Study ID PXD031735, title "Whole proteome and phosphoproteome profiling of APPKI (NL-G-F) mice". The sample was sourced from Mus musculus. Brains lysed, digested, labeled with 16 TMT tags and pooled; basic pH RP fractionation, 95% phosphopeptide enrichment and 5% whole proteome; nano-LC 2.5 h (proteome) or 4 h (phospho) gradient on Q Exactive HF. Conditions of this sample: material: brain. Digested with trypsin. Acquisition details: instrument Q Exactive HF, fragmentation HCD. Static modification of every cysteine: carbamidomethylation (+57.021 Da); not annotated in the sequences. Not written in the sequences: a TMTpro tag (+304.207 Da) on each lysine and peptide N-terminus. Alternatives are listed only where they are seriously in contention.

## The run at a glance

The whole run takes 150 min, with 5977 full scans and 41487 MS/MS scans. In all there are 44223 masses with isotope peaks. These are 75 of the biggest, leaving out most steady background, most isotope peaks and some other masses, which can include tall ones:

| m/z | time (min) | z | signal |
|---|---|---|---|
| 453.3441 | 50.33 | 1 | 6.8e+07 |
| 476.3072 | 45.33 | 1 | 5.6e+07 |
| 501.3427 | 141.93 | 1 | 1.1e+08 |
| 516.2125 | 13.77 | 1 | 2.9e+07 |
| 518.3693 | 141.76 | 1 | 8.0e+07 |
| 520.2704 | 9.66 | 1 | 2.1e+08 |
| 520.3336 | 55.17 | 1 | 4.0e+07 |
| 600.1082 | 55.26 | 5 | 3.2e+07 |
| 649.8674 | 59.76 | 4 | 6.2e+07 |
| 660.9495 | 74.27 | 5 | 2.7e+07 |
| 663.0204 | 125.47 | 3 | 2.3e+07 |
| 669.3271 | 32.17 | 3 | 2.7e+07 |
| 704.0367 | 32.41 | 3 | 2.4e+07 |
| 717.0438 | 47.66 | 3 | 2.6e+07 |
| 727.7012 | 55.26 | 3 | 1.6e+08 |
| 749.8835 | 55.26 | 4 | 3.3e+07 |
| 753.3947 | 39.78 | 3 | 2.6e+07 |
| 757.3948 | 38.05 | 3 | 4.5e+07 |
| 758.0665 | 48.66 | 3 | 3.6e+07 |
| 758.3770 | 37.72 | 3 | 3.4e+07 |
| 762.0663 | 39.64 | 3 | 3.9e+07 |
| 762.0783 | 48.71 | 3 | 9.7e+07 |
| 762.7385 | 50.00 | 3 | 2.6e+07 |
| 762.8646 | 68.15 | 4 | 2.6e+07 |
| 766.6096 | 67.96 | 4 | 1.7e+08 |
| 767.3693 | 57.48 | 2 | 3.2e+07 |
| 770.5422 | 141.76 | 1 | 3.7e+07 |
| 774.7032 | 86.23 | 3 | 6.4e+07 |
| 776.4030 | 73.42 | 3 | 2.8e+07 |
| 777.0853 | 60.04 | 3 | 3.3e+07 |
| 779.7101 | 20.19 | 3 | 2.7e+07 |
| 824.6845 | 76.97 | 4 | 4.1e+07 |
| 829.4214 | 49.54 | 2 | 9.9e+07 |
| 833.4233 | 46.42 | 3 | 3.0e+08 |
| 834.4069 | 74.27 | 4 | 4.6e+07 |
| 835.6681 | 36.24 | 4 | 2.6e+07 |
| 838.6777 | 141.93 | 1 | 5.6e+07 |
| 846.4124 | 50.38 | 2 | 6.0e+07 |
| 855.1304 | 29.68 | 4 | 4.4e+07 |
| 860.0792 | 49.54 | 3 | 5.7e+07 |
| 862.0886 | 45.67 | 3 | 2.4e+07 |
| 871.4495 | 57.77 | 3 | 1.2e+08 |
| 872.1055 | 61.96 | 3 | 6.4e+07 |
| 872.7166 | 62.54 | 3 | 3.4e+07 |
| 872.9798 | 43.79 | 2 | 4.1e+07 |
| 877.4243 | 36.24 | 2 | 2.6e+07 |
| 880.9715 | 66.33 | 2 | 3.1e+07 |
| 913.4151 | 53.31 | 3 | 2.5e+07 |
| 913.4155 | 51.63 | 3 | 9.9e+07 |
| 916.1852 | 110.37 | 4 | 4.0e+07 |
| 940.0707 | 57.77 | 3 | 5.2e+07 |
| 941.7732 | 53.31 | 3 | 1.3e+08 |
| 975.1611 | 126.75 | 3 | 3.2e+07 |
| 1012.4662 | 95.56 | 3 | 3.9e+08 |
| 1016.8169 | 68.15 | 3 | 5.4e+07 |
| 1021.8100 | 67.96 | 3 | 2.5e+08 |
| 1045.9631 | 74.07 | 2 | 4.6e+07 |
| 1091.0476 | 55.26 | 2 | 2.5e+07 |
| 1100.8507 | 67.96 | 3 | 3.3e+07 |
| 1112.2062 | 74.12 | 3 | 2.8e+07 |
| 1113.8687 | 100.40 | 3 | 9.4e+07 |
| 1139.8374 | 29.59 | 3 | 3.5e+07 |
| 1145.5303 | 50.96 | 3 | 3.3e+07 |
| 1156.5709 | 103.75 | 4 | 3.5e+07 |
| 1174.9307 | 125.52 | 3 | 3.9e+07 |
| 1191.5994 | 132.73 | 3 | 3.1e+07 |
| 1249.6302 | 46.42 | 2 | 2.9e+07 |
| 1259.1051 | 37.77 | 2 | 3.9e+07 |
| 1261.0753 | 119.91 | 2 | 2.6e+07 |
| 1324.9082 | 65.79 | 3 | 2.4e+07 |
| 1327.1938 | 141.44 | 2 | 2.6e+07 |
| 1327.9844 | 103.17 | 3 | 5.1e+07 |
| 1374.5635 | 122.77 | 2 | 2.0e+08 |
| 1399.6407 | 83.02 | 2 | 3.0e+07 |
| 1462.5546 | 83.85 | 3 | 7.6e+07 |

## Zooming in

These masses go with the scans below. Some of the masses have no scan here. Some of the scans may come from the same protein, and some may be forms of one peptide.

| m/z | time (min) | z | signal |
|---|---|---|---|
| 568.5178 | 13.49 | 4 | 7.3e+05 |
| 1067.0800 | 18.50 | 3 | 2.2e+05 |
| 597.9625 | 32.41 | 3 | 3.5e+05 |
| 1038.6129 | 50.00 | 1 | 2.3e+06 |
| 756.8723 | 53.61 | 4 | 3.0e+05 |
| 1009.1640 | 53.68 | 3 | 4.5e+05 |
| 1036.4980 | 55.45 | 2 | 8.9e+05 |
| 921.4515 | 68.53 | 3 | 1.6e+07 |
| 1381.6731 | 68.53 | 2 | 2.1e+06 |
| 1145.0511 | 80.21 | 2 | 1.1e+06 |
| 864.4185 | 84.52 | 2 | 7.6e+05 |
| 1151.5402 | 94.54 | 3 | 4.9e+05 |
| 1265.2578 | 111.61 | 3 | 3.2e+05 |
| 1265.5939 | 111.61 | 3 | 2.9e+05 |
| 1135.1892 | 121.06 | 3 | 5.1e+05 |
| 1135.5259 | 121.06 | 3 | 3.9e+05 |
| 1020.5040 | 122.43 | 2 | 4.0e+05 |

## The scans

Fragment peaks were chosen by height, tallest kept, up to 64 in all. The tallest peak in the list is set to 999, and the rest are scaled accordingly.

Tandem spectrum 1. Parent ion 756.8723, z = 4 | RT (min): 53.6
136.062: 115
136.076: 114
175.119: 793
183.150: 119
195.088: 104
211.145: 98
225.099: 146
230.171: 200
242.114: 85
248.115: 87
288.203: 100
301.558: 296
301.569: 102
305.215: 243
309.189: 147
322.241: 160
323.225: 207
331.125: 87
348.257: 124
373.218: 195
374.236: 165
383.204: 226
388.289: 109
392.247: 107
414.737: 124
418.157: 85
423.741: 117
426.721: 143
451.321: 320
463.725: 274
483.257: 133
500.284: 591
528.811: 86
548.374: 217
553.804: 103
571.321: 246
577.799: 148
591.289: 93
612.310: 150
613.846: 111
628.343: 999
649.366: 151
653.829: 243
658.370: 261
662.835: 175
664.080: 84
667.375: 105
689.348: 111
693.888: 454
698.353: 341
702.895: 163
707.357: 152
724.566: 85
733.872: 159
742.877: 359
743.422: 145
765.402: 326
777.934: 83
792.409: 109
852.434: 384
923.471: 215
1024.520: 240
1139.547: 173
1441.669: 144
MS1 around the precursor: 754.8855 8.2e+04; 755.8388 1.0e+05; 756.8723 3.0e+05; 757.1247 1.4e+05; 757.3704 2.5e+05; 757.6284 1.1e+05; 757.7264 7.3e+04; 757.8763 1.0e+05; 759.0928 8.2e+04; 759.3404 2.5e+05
Hits:
1) SRS[+79.9663]QTPLSTAAVSSQDTASHGAPLDR - moderate
2) S[+79.9663]RSQTPLSTAAVSSQDTASHGAPLDR - very low
The site of the modification is ambiguous.
Protein: Regulating synaptic membrane exocytosis protein 1 (Rims1, Q99NE5)
Peak identities (first sequence): 175.119 y1; 183.150 int(PL-CO); 195.088 int(HG); 211.145 int(PL); 225.099 int(SH); 305.215 tag ion; 309.189 b3-H3PO4++; 331.125 int(SQD); 373.218 b4-H3PO4++; 383.204 y7++; 392.247 b1; 418.157 int(SSQD); 423.741 b5-H3PO4++; 426.721 y8++; 463.725 b5-H2O++; 483.257 y4-NH3; 500.284 y4; 528.811 b7-H3PO4++; 571.321 y5; 577.799 b7++; 612.310 b8-H2O++; 628.343 y6; 658.370 b10-H3PO4++; 662.835 b9-H2O++; 693.888 b11-H3PO4++; 698.353 b10-H2O++; 707.357 b10++; 733.872 b11-H2O++; 742.877 b11++; 743.422 b12-H3PO4++; 765.402 y7; 792.409 b12++; 852.434 y8; 923.471 y9; 1024.520 y10; 1139.547 y11; 1441.669 y14

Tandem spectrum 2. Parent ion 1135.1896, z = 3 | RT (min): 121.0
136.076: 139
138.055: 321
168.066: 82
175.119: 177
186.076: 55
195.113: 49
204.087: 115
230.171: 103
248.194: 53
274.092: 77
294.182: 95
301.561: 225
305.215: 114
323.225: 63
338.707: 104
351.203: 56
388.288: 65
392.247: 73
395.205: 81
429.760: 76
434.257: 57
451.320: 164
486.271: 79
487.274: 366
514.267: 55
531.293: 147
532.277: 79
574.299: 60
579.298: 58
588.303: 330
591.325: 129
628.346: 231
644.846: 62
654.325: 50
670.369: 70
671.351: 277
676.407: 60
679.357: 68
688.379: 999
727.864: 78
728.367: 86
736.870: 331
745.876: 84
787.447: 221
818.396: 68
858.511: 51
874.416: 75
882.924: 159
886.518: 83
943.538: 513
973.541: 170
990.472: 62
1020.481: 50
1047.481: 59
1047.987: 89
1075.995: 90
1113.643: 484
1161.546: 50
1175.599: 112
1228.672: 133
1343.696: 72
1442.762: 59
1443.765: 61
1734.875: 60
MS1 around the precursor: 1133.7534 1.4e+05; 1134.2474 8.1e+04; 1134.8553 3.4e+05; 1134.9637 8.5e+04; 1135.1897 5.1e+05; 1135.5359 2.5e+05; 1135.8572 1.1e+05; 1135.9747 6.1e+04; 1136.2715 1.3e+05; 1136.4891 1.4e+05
Hits:
1) SQRIS[+79.9663]DSDISDY[+79.9663]EVDDGIGVVPPVGYR with an M+1 precursor - moderate
2) SQRIS[+79.9663]DSDIS[+79.9663]DYEVDDGIGVVPPVGYR with an M+1 precursor - very low
The site of the modification is ambiguous.
Protein: Regulating synaptic membrane exocytosis protein 1 (Rims1, Q99NE5)
Peak identities (first sequence): 136.076 imm Y; 175.119 y1; 195.113 int(PP); 294.182 int(VPP); 305.215 tag ion; 338.707 b3++; 351.203 int(PPVG); 392.247 b1; 395.205 y3; 429.760 b5-H3PO4++; 487.274 b6-H3PO4++; 514.267 int(PPVGY); 574.299 y5-NH3; 588.303 b8-H3PO4++; 591.325 y5; 644.846 b9-H3PO4++; 671.351 y6-NH3; 676.407 b3; 688.379 y6; 745.876 b11-H3PO4++; 787.447 y7; 858.511 b5-H3PO4; 886.518 y8; 943.538 y9; 973.541 b6-H3PO4; 1113.643 y11; 1175.599 b8-H3PO4; 1228.672 y12; 1343.696 y13; 1442.762 y14; 1443.765 y14 isotope

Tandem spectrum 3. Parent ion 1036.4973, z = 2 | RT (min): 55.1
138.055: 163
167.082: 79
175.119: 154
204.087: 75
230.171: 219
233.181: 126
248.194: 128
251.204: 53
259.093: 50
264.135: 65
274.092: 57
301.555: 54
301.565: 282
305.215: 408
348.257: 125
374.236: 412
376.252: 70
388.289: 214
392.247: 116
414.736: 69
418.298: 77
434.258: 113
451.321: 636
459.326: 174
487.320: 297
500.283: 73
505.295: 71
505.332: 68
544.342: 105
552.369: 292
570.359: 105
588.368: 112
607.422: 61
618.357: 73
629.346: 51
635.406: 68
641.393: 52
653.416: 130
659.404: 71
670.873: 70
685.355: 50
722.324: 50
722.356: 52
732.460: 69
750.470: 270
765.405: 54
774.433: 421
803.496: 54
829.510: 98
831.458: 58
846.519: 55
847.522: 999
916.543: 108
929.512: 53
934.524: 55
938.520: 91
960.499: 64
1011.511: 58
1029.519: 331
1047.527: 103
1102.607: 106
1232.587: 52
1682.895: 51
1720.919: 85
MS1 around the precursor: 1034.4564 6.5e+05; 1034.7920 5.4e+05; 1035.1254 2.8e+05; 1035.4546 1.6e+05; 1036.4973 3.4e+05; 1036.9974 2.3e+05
Hits:
1) SIT[+79.9663]ADGES[+79.9663]PPTTK - high
2) S[+79.9663]ITADGES[+79.9663]PPTTK - very low
The site of the modification is ambiguous.
Protein: Voltage-dependent L-type calcium channel subunit alpha-1C (Cacna1c, Q01815)
Peak identities (first sequence): 305.215 tag ion; 392.247 b1; 451.321 y1; 487.320 b2-H2O; 505.332 b2; 552.369 y2; 588.368 b3-H3PO4; 635.406 y3-H2O; 653.416 y3; 659.404 b4-H3PO4; 732.460 y4-H2O; 750.470 y4; 774.433 b5-H3PO4; 829.510 y5-H2O; 831.458 b6-H3PO4; 847.522 y5; 916.543 y6-H3PO4; 960.499 b7-H3PO4; 1102.607 y8-H3PO4

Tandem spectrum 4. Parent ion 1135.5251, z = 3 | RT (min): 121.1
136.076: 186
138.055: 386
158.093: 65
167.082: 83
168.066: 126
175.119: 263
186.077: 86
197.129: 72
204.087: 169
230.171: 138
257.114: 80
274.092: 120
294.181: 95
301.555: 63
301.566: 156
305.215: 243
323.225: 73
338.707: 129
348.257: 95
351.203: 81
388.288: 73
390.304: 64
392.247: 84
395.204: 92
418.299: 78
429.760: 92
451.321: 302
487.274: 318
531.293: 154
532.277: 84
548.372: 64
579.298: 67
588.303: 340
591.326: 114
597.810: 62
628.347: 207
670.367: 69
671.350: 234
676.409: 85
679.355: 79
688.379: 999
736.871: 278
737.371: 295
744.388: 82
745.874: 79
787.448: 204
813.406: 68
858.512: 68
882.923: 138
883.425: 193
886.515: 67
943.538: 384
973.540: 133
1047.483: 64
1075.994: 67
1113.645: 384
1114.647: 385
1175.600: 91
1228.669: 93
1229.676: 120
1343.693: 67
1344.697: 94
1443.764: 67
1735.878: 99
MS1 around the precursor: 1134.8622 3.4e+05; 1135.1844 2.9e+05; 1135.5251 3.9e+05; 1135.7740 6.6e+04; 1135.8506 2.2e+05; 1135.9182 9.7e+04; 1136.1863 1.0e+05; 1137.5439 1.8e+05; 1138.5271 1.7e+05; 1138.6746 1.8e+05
Hits:
1) SQRIS[+79.9663]DSDISDY[+79.9663]EVDDGIGVVPPVGYR with an M+2 precursor - high
2) SQRIS[+79.9663]DSDIS[+79.9663]DYEVDDGIGVVPPVGYR with an M+2 precursor - very low
The site of the modification is ambiguous.
Protein: Regulating synaptic membrane exocytosis protein 1 (Rims1, Q99NE5)
Peak identities (first sequence): 136.076 imm Y; 158.093 y1-NH3; 175.119 y1; 197.129 int(VP); 294.181 int(VPP); 305.215 tag ion; 338.707 b3++; 351.203 int(PPVG); 392.247 b1; 395.204 y3; 429.760 b5-H3PO4++; 487.274 b6-H3PO4++; 588.303 b8-H3PO4++; 591.326 y5; 671.350 y6-NH3; 676.409 b3; 688.379 y6; 745.874 b11-H3PO4++; 787.448 y7; 858.512 b5-H3PO4; 886.515 y8; 943.538 y9; 973.540 b6-H3PO4; 1113.645 y11; 1114.647 y11 isotope; 1175.600 b8-H3PO4; 1228.669 y12; 1229.676 y12 isotope; 1343.693 y13; 1344.697 y13 isotope

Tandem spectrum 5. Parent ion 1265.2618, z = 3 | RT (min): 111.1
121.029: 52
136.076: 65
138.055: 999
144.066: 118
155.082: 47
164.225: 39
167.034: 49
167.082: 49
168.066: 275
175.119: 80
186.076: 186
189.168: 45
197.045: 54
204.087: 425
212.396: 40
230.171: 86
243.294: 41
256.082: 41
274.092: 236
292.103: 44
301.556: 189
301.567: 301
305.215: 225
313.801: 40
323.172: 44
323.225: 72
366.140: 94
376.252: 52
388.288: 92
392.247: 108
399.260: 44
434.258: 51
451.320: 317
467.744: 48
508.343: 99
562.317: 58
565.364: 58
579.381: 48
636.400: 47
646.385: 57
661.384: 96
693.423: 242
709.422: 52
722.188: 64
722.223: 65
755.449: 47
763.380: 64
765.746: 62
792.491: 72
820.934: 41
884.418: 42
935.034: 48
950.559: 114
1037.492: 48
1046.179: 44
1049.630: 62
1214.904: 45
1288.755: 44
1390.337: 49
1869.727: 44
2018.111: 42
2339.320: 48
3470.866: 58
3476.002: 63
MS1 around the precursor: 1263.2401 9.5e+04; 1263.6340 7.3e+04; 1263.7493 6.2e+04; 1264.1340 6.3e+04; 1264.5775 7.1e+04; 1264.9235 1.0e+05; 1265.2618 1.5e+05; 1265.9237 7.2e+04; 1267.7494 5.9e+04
Hits:
1) STS[+79.9663]VS[+79.9663]GEIYTLEHNDGSQSDTAVGTVGAGGK with an M+1 precursor - very low
2) STS[+79.9663]VSGEIYTLEHNDGS[+79.9663]QSDTAVGTVGAGGK with an M+1 precursor - very low
3) STS[+79.9663]VSGEIYTLEHNDGSQS[+79.9663]DTAVGTVGAGGK with an M+1 precursor - very low
4) STS[+79.9663]VSGEIY[+79.9663]TLEHNDGSQSDTAVGTVGAGGK with an M+1 precursor - very low
The site of the modification is ambiguous.
Protein: Regulating synaptic membrane exocytosis protein 1 (Rims1, Q99NE5), if the peptide is right
Peak identities (first sequence): 136.076 imm Y; 305.215 tag ion; 392.247 b1; 451.320 y1; 508.343 y2; 562.317 b3-H3PO4; 565.364 y3; 636.400 y4; 661.384 b4-H3PO4; 693.423 y5; 792.491 y6; 950.559 y8; 1049.630 y9

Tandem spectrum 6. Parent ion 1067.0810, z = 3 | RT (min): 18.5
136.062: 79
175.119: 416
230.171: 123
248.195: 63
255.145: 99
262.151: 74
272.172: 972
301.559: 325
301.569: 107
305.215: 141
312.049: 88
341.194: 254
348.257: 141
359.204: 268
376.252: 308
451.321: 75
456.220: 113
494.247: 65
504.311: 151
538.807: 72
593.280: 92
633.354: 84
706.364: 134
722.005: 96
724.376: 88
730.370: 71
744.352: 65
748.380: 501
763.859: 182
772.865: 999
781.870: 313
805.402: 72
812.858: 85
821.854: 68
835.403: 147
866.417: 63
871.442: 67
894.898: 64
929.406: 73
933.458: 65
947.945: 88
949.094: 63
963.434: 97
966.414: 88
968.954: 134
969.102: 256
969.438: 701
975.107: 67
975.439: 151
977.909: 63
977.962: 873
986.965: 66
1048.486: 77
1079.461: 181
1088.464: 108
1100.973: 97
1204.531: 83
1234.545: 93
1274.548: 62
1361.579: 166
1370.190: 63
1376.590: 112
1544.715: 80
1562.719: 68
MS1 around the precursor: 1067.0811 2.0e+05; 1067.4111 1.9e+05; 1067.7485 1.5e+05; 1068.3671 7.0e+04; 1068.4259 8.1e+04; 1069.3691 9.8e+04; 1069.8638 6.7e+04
Hits:
1) AQEDGQDS[+79.9663]EDGPRGGSS[+79.9663]EELHDS[+79.9663]PR - low
2) AQEDGQDS[+79.9663]EDGPRGGS[+79.9663]SEELHDS[+79.9663]PR - low
The site of the modification is ambiguous.
Protein: Hepatoma-derived growth factor-related protein 2 (Hdgfl2, Q3UMU9)
Peak identities (first sequence): 175.119 y1; 255.145 y2-NH3; 272.172 y2; 305.215 tag ion; 341.194 y3-H3PO4; 348.257 a1; 376.252 b1; 456.220 y4-H3PO4; 504.311 b2; 593.280 y5-H3PO4; 633.354 b3; 706.364 y6-H3PO4; 730.370 b4-H2O; 748.380 b4; 805.402 b5; 821.854 y15-H3PO4++; 835.403 y7-H3PO4; 933.458 b6; 1048.486 b7; 1361.579 b10-H3PO4

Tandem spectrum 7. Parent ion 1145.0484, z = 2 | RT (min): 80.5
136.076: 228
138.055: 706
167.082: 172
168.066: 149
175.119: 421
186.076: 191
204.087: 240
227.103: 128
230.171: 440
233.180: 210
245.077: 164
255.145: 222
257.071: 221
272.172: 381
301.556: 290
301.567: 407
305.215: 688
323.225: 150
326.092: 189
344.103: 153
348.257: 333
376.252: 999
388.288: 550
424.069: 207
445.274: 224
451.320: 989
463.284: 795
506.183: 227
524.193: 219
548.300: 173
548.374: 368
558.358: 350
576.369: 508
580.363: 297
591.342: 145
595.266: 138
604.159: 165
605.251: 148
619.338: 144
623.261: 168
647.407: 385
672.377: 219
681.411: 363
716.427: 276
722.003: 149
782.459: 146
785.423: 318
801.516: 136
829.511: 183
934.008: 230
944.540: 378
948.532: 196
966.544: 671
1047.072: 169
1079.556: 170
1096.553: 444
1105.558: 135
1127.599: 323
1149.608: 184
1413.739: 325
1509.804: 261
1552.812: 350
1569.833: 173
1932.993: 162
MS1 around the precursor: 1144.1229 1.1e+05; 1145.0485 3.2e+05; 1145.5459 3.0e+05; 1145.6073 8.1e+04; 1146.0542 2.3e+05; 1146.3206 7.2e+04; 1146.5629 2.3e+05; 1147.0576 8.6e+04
Hits:
1) ASLAS[+79.9663]LDS[+79.9663]NPSTTEK - very high
Protein: Dedicator of cytokinesis protein 10 (Dock10, Q8BZN6)
Peak identities: 305.215 tag ion; 348.257 a1; 376.252 b1; 445.274 b2-H2O; 451.320 y1; 463.284 b2; 548.374 a3; 558.358 b3-H2O; 576.369 b3; 580.363 y2; 647.407 b4; 681.411 y3; 716.427 b5-H3PO4; 782.459 y4; 829.511 b6-H3PO4; 944.540 b7-H3PO4; 948.532 y6-H2O; 966.544 y6; 1149.608 y8-H3PO4

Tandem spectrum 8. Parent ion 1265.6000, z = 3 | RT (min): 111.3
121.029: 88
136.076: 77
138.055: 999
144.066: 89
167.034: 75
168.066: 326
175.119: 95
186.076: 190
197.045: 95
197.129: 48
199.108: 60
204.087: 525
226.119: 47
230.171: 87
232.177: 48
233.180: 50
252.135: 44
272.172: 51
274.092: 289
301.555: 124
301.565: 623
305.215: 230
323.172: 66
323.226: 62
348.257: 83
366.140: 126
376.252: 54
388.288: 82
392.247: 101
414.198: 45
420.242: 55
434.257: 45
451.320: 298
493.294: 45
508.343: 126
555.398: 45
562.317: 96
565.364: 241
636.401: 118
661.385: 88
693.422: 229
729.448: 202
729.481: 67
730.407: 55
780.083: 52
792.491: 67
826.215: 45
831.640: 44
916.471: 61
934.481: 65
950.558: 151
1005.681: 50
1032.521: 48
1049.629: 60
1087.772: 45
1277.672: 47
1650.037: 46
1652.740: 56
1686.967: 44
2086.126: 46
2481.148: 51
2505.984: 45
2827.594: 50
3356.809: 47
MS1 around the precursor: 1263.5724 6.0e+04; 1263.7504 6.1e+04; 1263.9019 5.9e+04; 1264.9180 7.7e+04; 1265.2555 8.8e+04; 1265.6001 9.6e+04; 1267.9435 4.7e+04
Hits:
1) STS[+79.9663]VSGEIY[+79.9663]TLEHNDGSQSDTAVGTVGAGGK with an M+2 precursor - very low
2) STS[+79.9663]VSGEIYTLEHNDGS[+79.9663]QSDTAVGTVGAGGK with an M+2 precursor - very low
3) STS[+79.9663]VSGEIYTLEHNDGSQS[+79.9663]DTAVGTVGAGGK with an M+2 precursor - very low
4) STS[+79.9663]VSGEIYT[+79.9663]LEHNDGSQSDTAVGTVGAGGK with an M+2 precursor - very low
The site of the modification is ambiguous.
Protein: Regulating synaptic membrane exocytosis protein 1 (Rims1, Q99NE5), if the peptide is right
Peak identities (first sequence): 136.076 imm Y; 305.215 tag ion; 392.247 b1; 451.320 y1; 493.294 b2; 508.343 y2; 562.317 b3-H3PO4; 565.364 y3; 636.401 y4; 661.385 b4-H3PO4; 693.422 y5; 792.491 y6; 934.481 b7-H3PO4; 950.558 y8; 1049.629 y9

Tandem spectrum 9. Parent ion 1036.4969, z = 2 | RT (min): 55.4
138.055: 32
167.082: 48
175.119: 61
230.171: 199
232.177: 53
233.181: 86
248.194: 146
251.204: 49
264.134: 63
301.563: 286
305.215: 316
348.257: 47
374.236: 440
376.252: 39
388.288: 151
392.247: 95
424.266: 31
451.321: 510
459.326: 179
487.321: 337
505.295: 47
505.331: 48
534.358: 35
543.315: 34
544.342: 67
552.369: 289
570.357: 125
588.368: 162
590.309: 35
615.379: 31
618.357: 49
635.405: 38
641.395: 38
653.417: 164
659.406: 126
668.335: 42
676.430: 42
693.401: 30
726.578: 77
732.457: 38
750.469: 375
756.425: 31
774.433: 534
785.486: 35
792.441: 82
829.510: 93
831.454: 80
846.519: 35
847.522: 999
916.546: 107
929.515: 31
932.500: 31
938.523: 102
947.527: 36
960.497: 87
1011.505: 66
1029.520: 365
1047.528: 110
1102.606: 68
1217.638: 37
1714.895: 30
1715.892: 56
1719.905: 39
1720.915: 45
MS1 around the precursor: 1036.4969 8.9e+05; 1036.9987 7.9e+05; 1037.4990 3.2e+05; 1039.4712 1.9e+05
Same precursor as scan 3 and at about the same time. The peaks in common include scan 3's b1, b2, y1, y2, y3, y4 and y5.
Hits:
1) SIT[+79.9663]ADGES[+79.9663]PPTTK - high
2) S[+79.9663]ITADGES[+79.9663]PPTTK - very low
The site of the modification is ambiguous.
Protein: Voltage-dependent L-type calcium channel subunit alpha-1C (Cacna1c, Q01815)
Peak identities (first sequence): 305.215 tag ion; 392.247 b1; 451.321 y1; 487.321 b2-H2O; 505.331 b2; 534.358 y2-H2O; 552.369 y2; 588.368 b3-H3PO4; 635.405 y3-H2O; 653.417 y3; 659.406 b4-H3PO4; 668.335 b3-H2O; 732.457 y4-H2O; 750.469 y4; 774.433 b5-H3PO4; 829.510 y5-H2O; 831.454 b6-H3PO4; 847.522 y5; 916.546 y6-H3PO4; 960.497 b7-H3PO4; 1102.606 y8-H3PO4; 1217.638 y9-H3PO4

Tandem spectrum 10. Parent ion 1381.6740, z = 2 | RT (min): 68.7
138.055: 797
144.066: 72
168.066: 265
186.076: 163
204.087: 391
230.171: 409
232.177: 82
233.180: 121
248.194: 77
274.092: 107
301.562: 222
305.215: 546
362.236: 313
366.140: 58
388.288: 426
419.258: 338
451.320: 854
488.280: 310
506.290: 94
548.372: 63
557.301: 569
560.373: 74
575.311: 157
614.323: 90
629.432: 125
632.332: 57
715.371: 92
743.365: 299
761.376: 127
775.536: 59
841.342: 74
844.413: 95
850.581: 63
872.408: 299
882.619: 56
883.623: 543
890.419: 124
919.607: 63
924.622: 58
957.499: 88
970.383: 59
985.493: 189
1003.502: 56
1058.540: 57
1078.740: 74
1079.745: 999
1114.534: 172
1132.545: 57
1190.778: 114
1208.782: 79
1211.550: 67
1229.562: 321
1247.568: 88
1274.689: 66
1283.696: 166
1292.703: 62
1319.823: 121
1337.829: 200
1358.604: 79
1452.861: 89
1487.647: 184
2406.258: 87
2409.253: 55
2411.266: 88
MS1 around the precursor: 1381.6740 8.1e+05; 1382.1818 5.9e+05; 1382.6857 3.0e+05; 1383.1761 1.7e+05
Hits:
1) GGS[+79.9663]S[+79.9663]GEELEDEEPVKK - very high
Protein: Hepatoma-derived growth factor-related protein 2 (Hdgfl2, Q3UMU9)
Peak identities: 305.215 tag ion; 362.236 b1; 419.258 b2; 451.320 y1; 488.280 b3-H3PO4; 629.432 int(PVK); 841.342 b6-H3PO4; 883.623 y2; 970.383 b7-H3PO4; 1079.745 y4; 1190.778 y5-H2O; 1208.782 y5; 1319.823 y6-H2O; 1337.829 y6; 1452.861 y7

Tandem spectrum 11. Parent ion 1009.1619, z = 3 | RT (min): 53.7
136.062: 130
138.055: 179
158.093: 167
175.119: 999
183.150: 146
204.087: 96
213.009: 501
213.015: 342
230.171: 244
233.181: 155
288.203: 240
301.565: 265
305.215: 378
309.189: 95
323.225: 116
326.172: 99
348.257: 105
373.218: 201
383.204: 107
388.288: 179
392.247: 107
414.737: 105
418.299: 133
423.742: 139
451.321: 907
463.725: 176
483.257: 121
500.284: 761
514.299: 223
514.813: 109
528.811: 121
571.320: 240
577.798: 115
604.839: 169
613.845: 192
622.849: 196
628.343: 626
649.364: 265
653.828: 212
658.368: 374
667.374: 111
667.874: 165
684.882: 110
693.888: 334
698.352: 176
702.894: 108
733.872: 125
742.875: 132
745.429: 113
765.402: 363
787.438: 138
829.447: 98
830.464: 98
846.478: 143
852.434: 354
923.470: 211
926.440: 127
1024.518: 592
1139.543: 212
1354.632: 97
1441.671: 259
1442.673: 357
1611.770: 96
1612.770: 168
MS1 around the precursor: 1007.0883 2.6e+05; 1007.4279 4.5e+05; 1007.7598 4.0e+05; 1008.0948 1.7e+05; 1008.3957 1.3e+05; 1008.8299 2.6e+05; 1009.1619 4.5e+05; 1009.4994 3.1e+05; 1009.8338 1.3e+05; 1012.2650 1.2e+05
Hits:
1) SRS[+79.9663]QTPLSTAAVSSQDTASHGAPLDR with an M+1 precursor - high
2) S[+79.9663]RSQTPLSTAAVSSQDTASHGAPLDR with an M+1 precursor - very low
The site of the modification is ambiguous.
Protein: Regulating synaptic membrane exocytosis protein 1 (Rims1, Q99NE5)
Peak identities (first sequence): 158.093 y1-NH3; 175.119 y1; 305.215 tag ion; 309.189 b3-H3PO4++; 326.172 int(PLD); 373.218 b4-H3PO4++; 383.204 y7++; 392.247 b1; 423.742 b5-H3PO4++; 463.725 b5-H2O++; 483.257 y4-NH3; 500.284 y4; 528.811 b7-H3PO4++; 571.320 y5; 577.798 b7++; 622.849 b9-H3PO4++; 628.343 y6; 658.368 b10-H3PO4++; 693.888 b11-H3PO4++; 698.352 b10-H2O++; 733.872 b11-H2O++; 742.875 b11++; 745.429 b4-H3PO4; 765.402 y7; 846.478 b5-H3PO4; 852.434 y8; 923.470 y9; 926.440 b5-H2O; 1024.518 y10; 1139.543 y11; 1354.632 y13; 1441.671 y14; 1442.673 y14 isotope; 1611.770 y16; 1612.770 y16 isotope

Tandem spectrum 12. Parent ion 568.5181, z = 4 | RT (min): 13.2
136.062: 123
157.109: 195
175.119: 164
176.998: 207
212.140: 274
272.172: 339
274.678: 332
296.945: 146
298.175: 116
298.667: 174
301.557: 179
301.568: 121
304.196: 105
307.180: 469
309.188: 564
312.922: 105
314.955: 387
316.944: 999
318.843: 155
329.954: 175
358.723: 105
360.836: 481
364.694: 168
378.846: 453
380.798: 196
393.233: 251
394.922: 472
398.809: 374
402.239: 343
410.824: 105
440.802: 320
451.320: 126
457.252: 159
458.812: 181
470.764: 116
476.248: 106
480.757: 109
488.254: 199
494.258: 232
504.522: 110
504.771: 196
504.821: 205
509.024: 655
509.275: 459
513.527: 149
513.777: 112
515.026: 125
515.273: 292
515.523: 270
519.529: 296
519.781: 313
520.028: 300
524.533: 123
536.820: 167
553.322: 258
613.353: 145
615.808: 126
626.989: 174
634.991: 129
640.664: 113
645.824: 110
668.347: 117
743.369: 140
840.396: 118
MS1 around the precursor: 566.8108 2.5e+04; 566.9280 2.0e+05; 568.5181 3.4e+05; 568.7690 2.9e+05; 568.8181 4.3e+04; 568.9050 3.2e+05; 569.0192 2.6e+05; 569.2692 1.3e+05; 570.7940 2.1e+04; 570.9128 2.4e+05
Hits:
1) SRS[+79.9663]VS[+79.9663]PHRGDDQGRPR - moderate
2) S[+79.9663]RSVS[+79.9663]PHRGDDQGRPR - very low
The site of the modification is ambiguous.
Protein: Regulating synaptic membrane exocytosis protein 1 (Rims1, Q99NE5)
Peak identities (first sequence): 157.109 y1-H2O; 175.119 y1; 272.172 y2; 274.678 b2++; 298.667 y5-NH3++; 307.180 y5++; 309.188 b3-H3PO4++; 358.723 b4-H3PO4++; 364.694 y6++; 613.353 y5; 645.824 y11++

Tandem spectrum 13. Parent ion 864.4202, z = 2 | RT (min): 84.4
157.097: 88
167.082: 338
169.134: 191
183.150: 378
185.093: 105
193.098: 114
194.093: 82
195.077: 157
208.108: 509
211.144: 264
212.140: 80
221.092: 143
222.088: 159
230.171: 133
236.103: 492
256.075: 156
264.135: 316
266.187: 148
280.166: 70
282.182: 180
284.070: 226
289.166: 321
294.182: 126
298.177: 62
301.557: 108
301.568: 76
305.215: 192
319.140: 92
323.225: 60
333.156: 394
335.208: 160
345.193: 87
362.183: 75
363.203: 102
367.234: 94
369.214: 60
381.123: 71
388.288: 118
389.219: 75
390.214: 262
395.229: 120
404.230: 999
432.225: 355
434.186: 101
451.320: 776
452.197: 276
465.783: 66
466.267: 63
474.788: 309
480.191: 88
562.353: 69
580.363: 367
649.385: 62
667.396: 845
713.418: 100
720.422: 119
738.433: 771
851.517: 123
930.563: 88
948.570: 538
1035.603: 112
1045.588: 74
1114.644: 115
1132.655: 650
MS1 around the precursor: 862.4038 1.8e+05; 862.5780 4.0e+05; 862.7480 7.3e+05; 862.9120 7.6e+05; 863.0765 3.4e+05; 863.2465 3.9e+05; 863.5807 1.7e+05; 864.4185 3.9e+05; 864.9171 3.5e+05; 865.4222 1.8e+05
Hits:
1) AWNM[+15.9949]S[+79.9663]ASEK - moderate
Protein: Threonine synthase-like 1 (Thnsl1, Q8BH55), if the peptide is right
Peak identities: 305.215 tag ion; 404.230 y5-H3PO4++; 451.320 y1; 562.353 y2-H2O; 580.363 y2; 649.385 y3-H2O; 667.396 y3; 720.422 y4-H2O; 738.433 y4

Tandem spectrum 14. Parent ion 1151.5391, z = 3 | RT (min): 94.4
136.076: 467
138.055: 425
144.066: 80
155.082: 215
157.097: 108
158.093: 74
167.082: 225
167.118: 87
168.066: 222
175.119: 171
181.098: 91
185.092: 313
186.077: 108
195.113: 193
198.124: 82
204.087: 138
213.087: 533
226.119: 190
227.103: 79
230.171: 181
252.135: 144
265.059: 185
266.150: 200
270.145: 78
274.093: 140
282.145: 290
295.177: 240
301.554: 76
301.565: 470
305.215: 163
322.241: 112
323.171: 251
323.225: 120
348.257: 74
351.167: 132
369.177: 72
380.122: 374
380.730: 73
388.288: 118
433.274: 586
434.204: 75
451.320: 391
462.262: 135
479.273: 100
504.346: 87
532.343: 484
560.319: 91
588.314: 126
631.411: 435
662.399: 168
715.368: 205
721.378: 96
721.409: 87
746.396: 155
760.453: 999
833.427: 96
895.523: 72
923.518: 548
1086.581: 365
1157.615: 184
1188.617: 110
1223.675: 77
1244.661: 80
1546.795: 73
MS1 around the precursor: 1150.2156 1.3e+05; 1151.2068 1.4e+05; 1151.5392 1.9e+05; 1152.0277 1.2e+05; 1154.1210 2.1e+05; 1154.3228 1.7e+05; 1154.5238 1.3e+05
Hits:
1) QVVEYYASQGISPGAPRPSTPAM[+15.9949]T[+79.9663]PSPS[+79.9663]P - very low
2) QVVEYYASQGIS[+79.9663]PGAPRPSTPAM[+15.9949]TPSPS[+79.9663]P - very low
3) QVVEYYASQGISPGAPRPST[+79.9663]PAM[+15.9949]TPSPS[+79.9663]P - very low
4) QVVEYYASQGISPGAPRPS[+79.9663]TPAM[+15.9949]TPSPS[+79.9663]P - very low
The site of the modification is ambiguous.
Protein: Copine-6 (Cpne6, Q9Z140), if the peptide is right
Peak identities (first sequence): 136.076 imm Y; 155.082 int(PG); 185.092 y2-H3PO4; 226.119 int(PGA); 252.135 int(TPA-H2O); 265.059 y2-H2O; 270.145 int(TPA); 282.145 y3-H3PO4; 305.215 tag ion; 323.171 int(PGAP); 369.177 y4-H3PO4; 380.122 y3; 433.274 b1; 479.273 int(PGAPR); 504.346 a2; 532.343 b2; 631.411 b3; 760.453 b4; 895.523 a5; 923.518 b5; 1086.581 b6; 1157.615 b7; 1188.617 b20-NH3++; 1244.661 b8

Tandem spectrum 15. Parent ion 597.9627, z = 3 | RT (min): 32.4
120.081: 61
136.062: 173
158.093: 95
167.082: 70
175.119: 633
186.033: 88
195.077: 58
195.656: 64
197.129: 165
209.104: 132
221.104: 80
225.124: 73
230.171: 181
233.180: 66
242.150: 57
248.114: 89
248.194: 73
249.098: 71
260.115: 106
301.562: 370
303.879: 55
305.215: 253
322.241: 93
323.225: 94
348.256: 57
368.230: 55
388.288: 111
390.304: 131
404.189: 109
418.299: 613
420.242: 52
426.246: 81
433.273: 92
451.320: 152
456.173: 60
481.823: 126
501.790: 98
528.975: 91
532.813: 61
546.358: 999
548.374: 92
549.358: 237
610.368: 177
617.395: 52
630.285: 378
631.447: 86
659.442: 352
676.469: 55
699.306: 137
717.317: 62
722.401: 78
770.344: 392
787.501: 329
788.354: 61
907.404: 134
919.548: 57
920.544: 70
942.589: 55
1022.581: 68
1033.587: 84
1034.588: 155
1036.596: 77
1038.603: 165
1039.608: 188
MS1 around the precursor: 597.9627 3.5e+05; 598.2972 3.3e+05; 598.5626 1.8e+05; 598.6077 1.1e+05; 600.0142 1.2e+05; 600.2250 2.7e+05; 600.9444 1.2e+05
Hits:
1) IQIQHAS[+79.9663]PENDR - very high
Protein: Regulating synaptic membrane exocytosis protein 1 (Rims1, Q99NE5)
Peak identities: 158.093 y1-NH3; 175.119 y1; 209.104 int(HA); 242.150 int(QI); 305.215 tag ion; 390.304 a1; 404.189 y3; 418.299 b1; 456.173 int(PEND); 532.813 b7-H3PO4++; 546.358 b2; 630.285 y5; 631.447 a3; 659.442 b3; 699.306 y6-H3PO4; 770.344 y7-H3PO4; 787.501 b4; 907.404 y8-H3PO4

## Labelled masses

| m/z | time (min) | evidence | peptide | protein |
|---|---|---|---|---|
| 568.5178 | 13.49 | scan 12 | SRS[+79.9663]VS[+79.9663]PHRGDDQGRPR (site uncertain) | Rims1 |
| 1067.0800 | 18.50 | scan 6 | AQEDGQDS[+79.9663]EDGPRGGSS[+79.9663]EELHDS[+79.9663]PR (site uncertain) | Hdgfl2 |
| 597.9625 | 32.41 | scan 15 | IQIQHAS[+79.9663]PENDR | Rims1 |
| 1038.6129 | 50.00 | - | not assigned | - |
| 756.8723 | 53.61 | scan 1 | SRS[+79.9663]QTPLSTAAVSSQDTASHGAPLDR (site uncertain) | Rims1 |
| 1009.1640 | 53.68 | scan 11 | SRS[+79.9663]QTPLSTAAVSSQDTASHGAPLDR with an M+1 precursor (site uncertain) | Rims1 |
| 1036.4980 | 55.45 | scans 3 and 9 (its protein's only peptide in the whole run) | SIT[+79.9663]ADGES[+79.9663]PPTTK (site uncertain) | Cacna1c (rests on one peptide) |
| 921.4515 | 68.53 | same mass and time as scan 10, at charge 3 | GGS[+79.9663]S[+79.9663]GEELEDEEPVKK | Hdgfl2 |
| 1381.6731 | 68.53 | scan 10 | GGS[+79.9663]S[+79.9663]GEELEDEEPVKK | Hdgfl2 |
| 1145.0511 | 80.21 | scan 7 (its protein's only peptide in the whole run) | ASLAS[+79.9663]LDS[+79.9663]NPSTTEK | Dock10 (rests on one peptide) |
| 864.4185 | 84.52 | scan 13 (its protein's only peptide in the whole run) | AWNM[+15.9949]S[+79.9663]ASEK (uncertain) | Thnsl1, if the peptide is right (rests on one peptide) |
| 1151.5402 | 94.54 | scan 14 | QVVEYYASQGISPGAPRPSTPAM[+15.9949]T[+79.9663]PSPS[+79.9663]P (only a guess) | Cpne6, if the peptide is right |
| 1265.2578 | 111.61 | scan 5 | STS[+79.9663]VS[+79.9663]GEIYTLEHNDGSQSDTAVGTVGAGGK with an M+1 precursor (only a guess) | Rims1, if the peptide is right |
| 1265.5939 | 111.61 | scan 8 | STS[+79.9663]VSGEIY[+79.9663]TLEHNDGSQSDTAVGTVGAGGK with an M+2 precursor (only a guess) | Rims1, if the peptide is right |
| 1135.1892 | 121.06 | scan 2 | SQRIS[+79.9663]DSDISDY[+79.9663]EVDDGIGVVPPVGYR with an M+1 precursor (site uncertain) | Rims1 |
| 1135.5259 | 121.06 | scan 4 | SQRIS[+79.9663]DSDISDY[+79.9663]EVDDGIGVVPPVGYR with an M+2 precursor (site uncertain) | Rims1 |
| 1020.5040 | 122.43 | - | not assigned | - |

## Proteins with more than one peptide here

- Scans 1, 2, 4, 11, 12 and 15: 4 peptides of Regulating synaptic membrane exocytosis protein 1 (Rims1, Q99NE5). These scans cover residues 239-264, 736-762, 786-801 and 921-932 of its 1463 residues. Scans 5 and 8 may belong here too.
- Scans 6 and 10: 2 peptides of Hepatoma-derived growth factor-related protein 2 (Hdgfl2, Q3UMU9). These scans cover residues 364-379 and 613-637 of its 669 residues.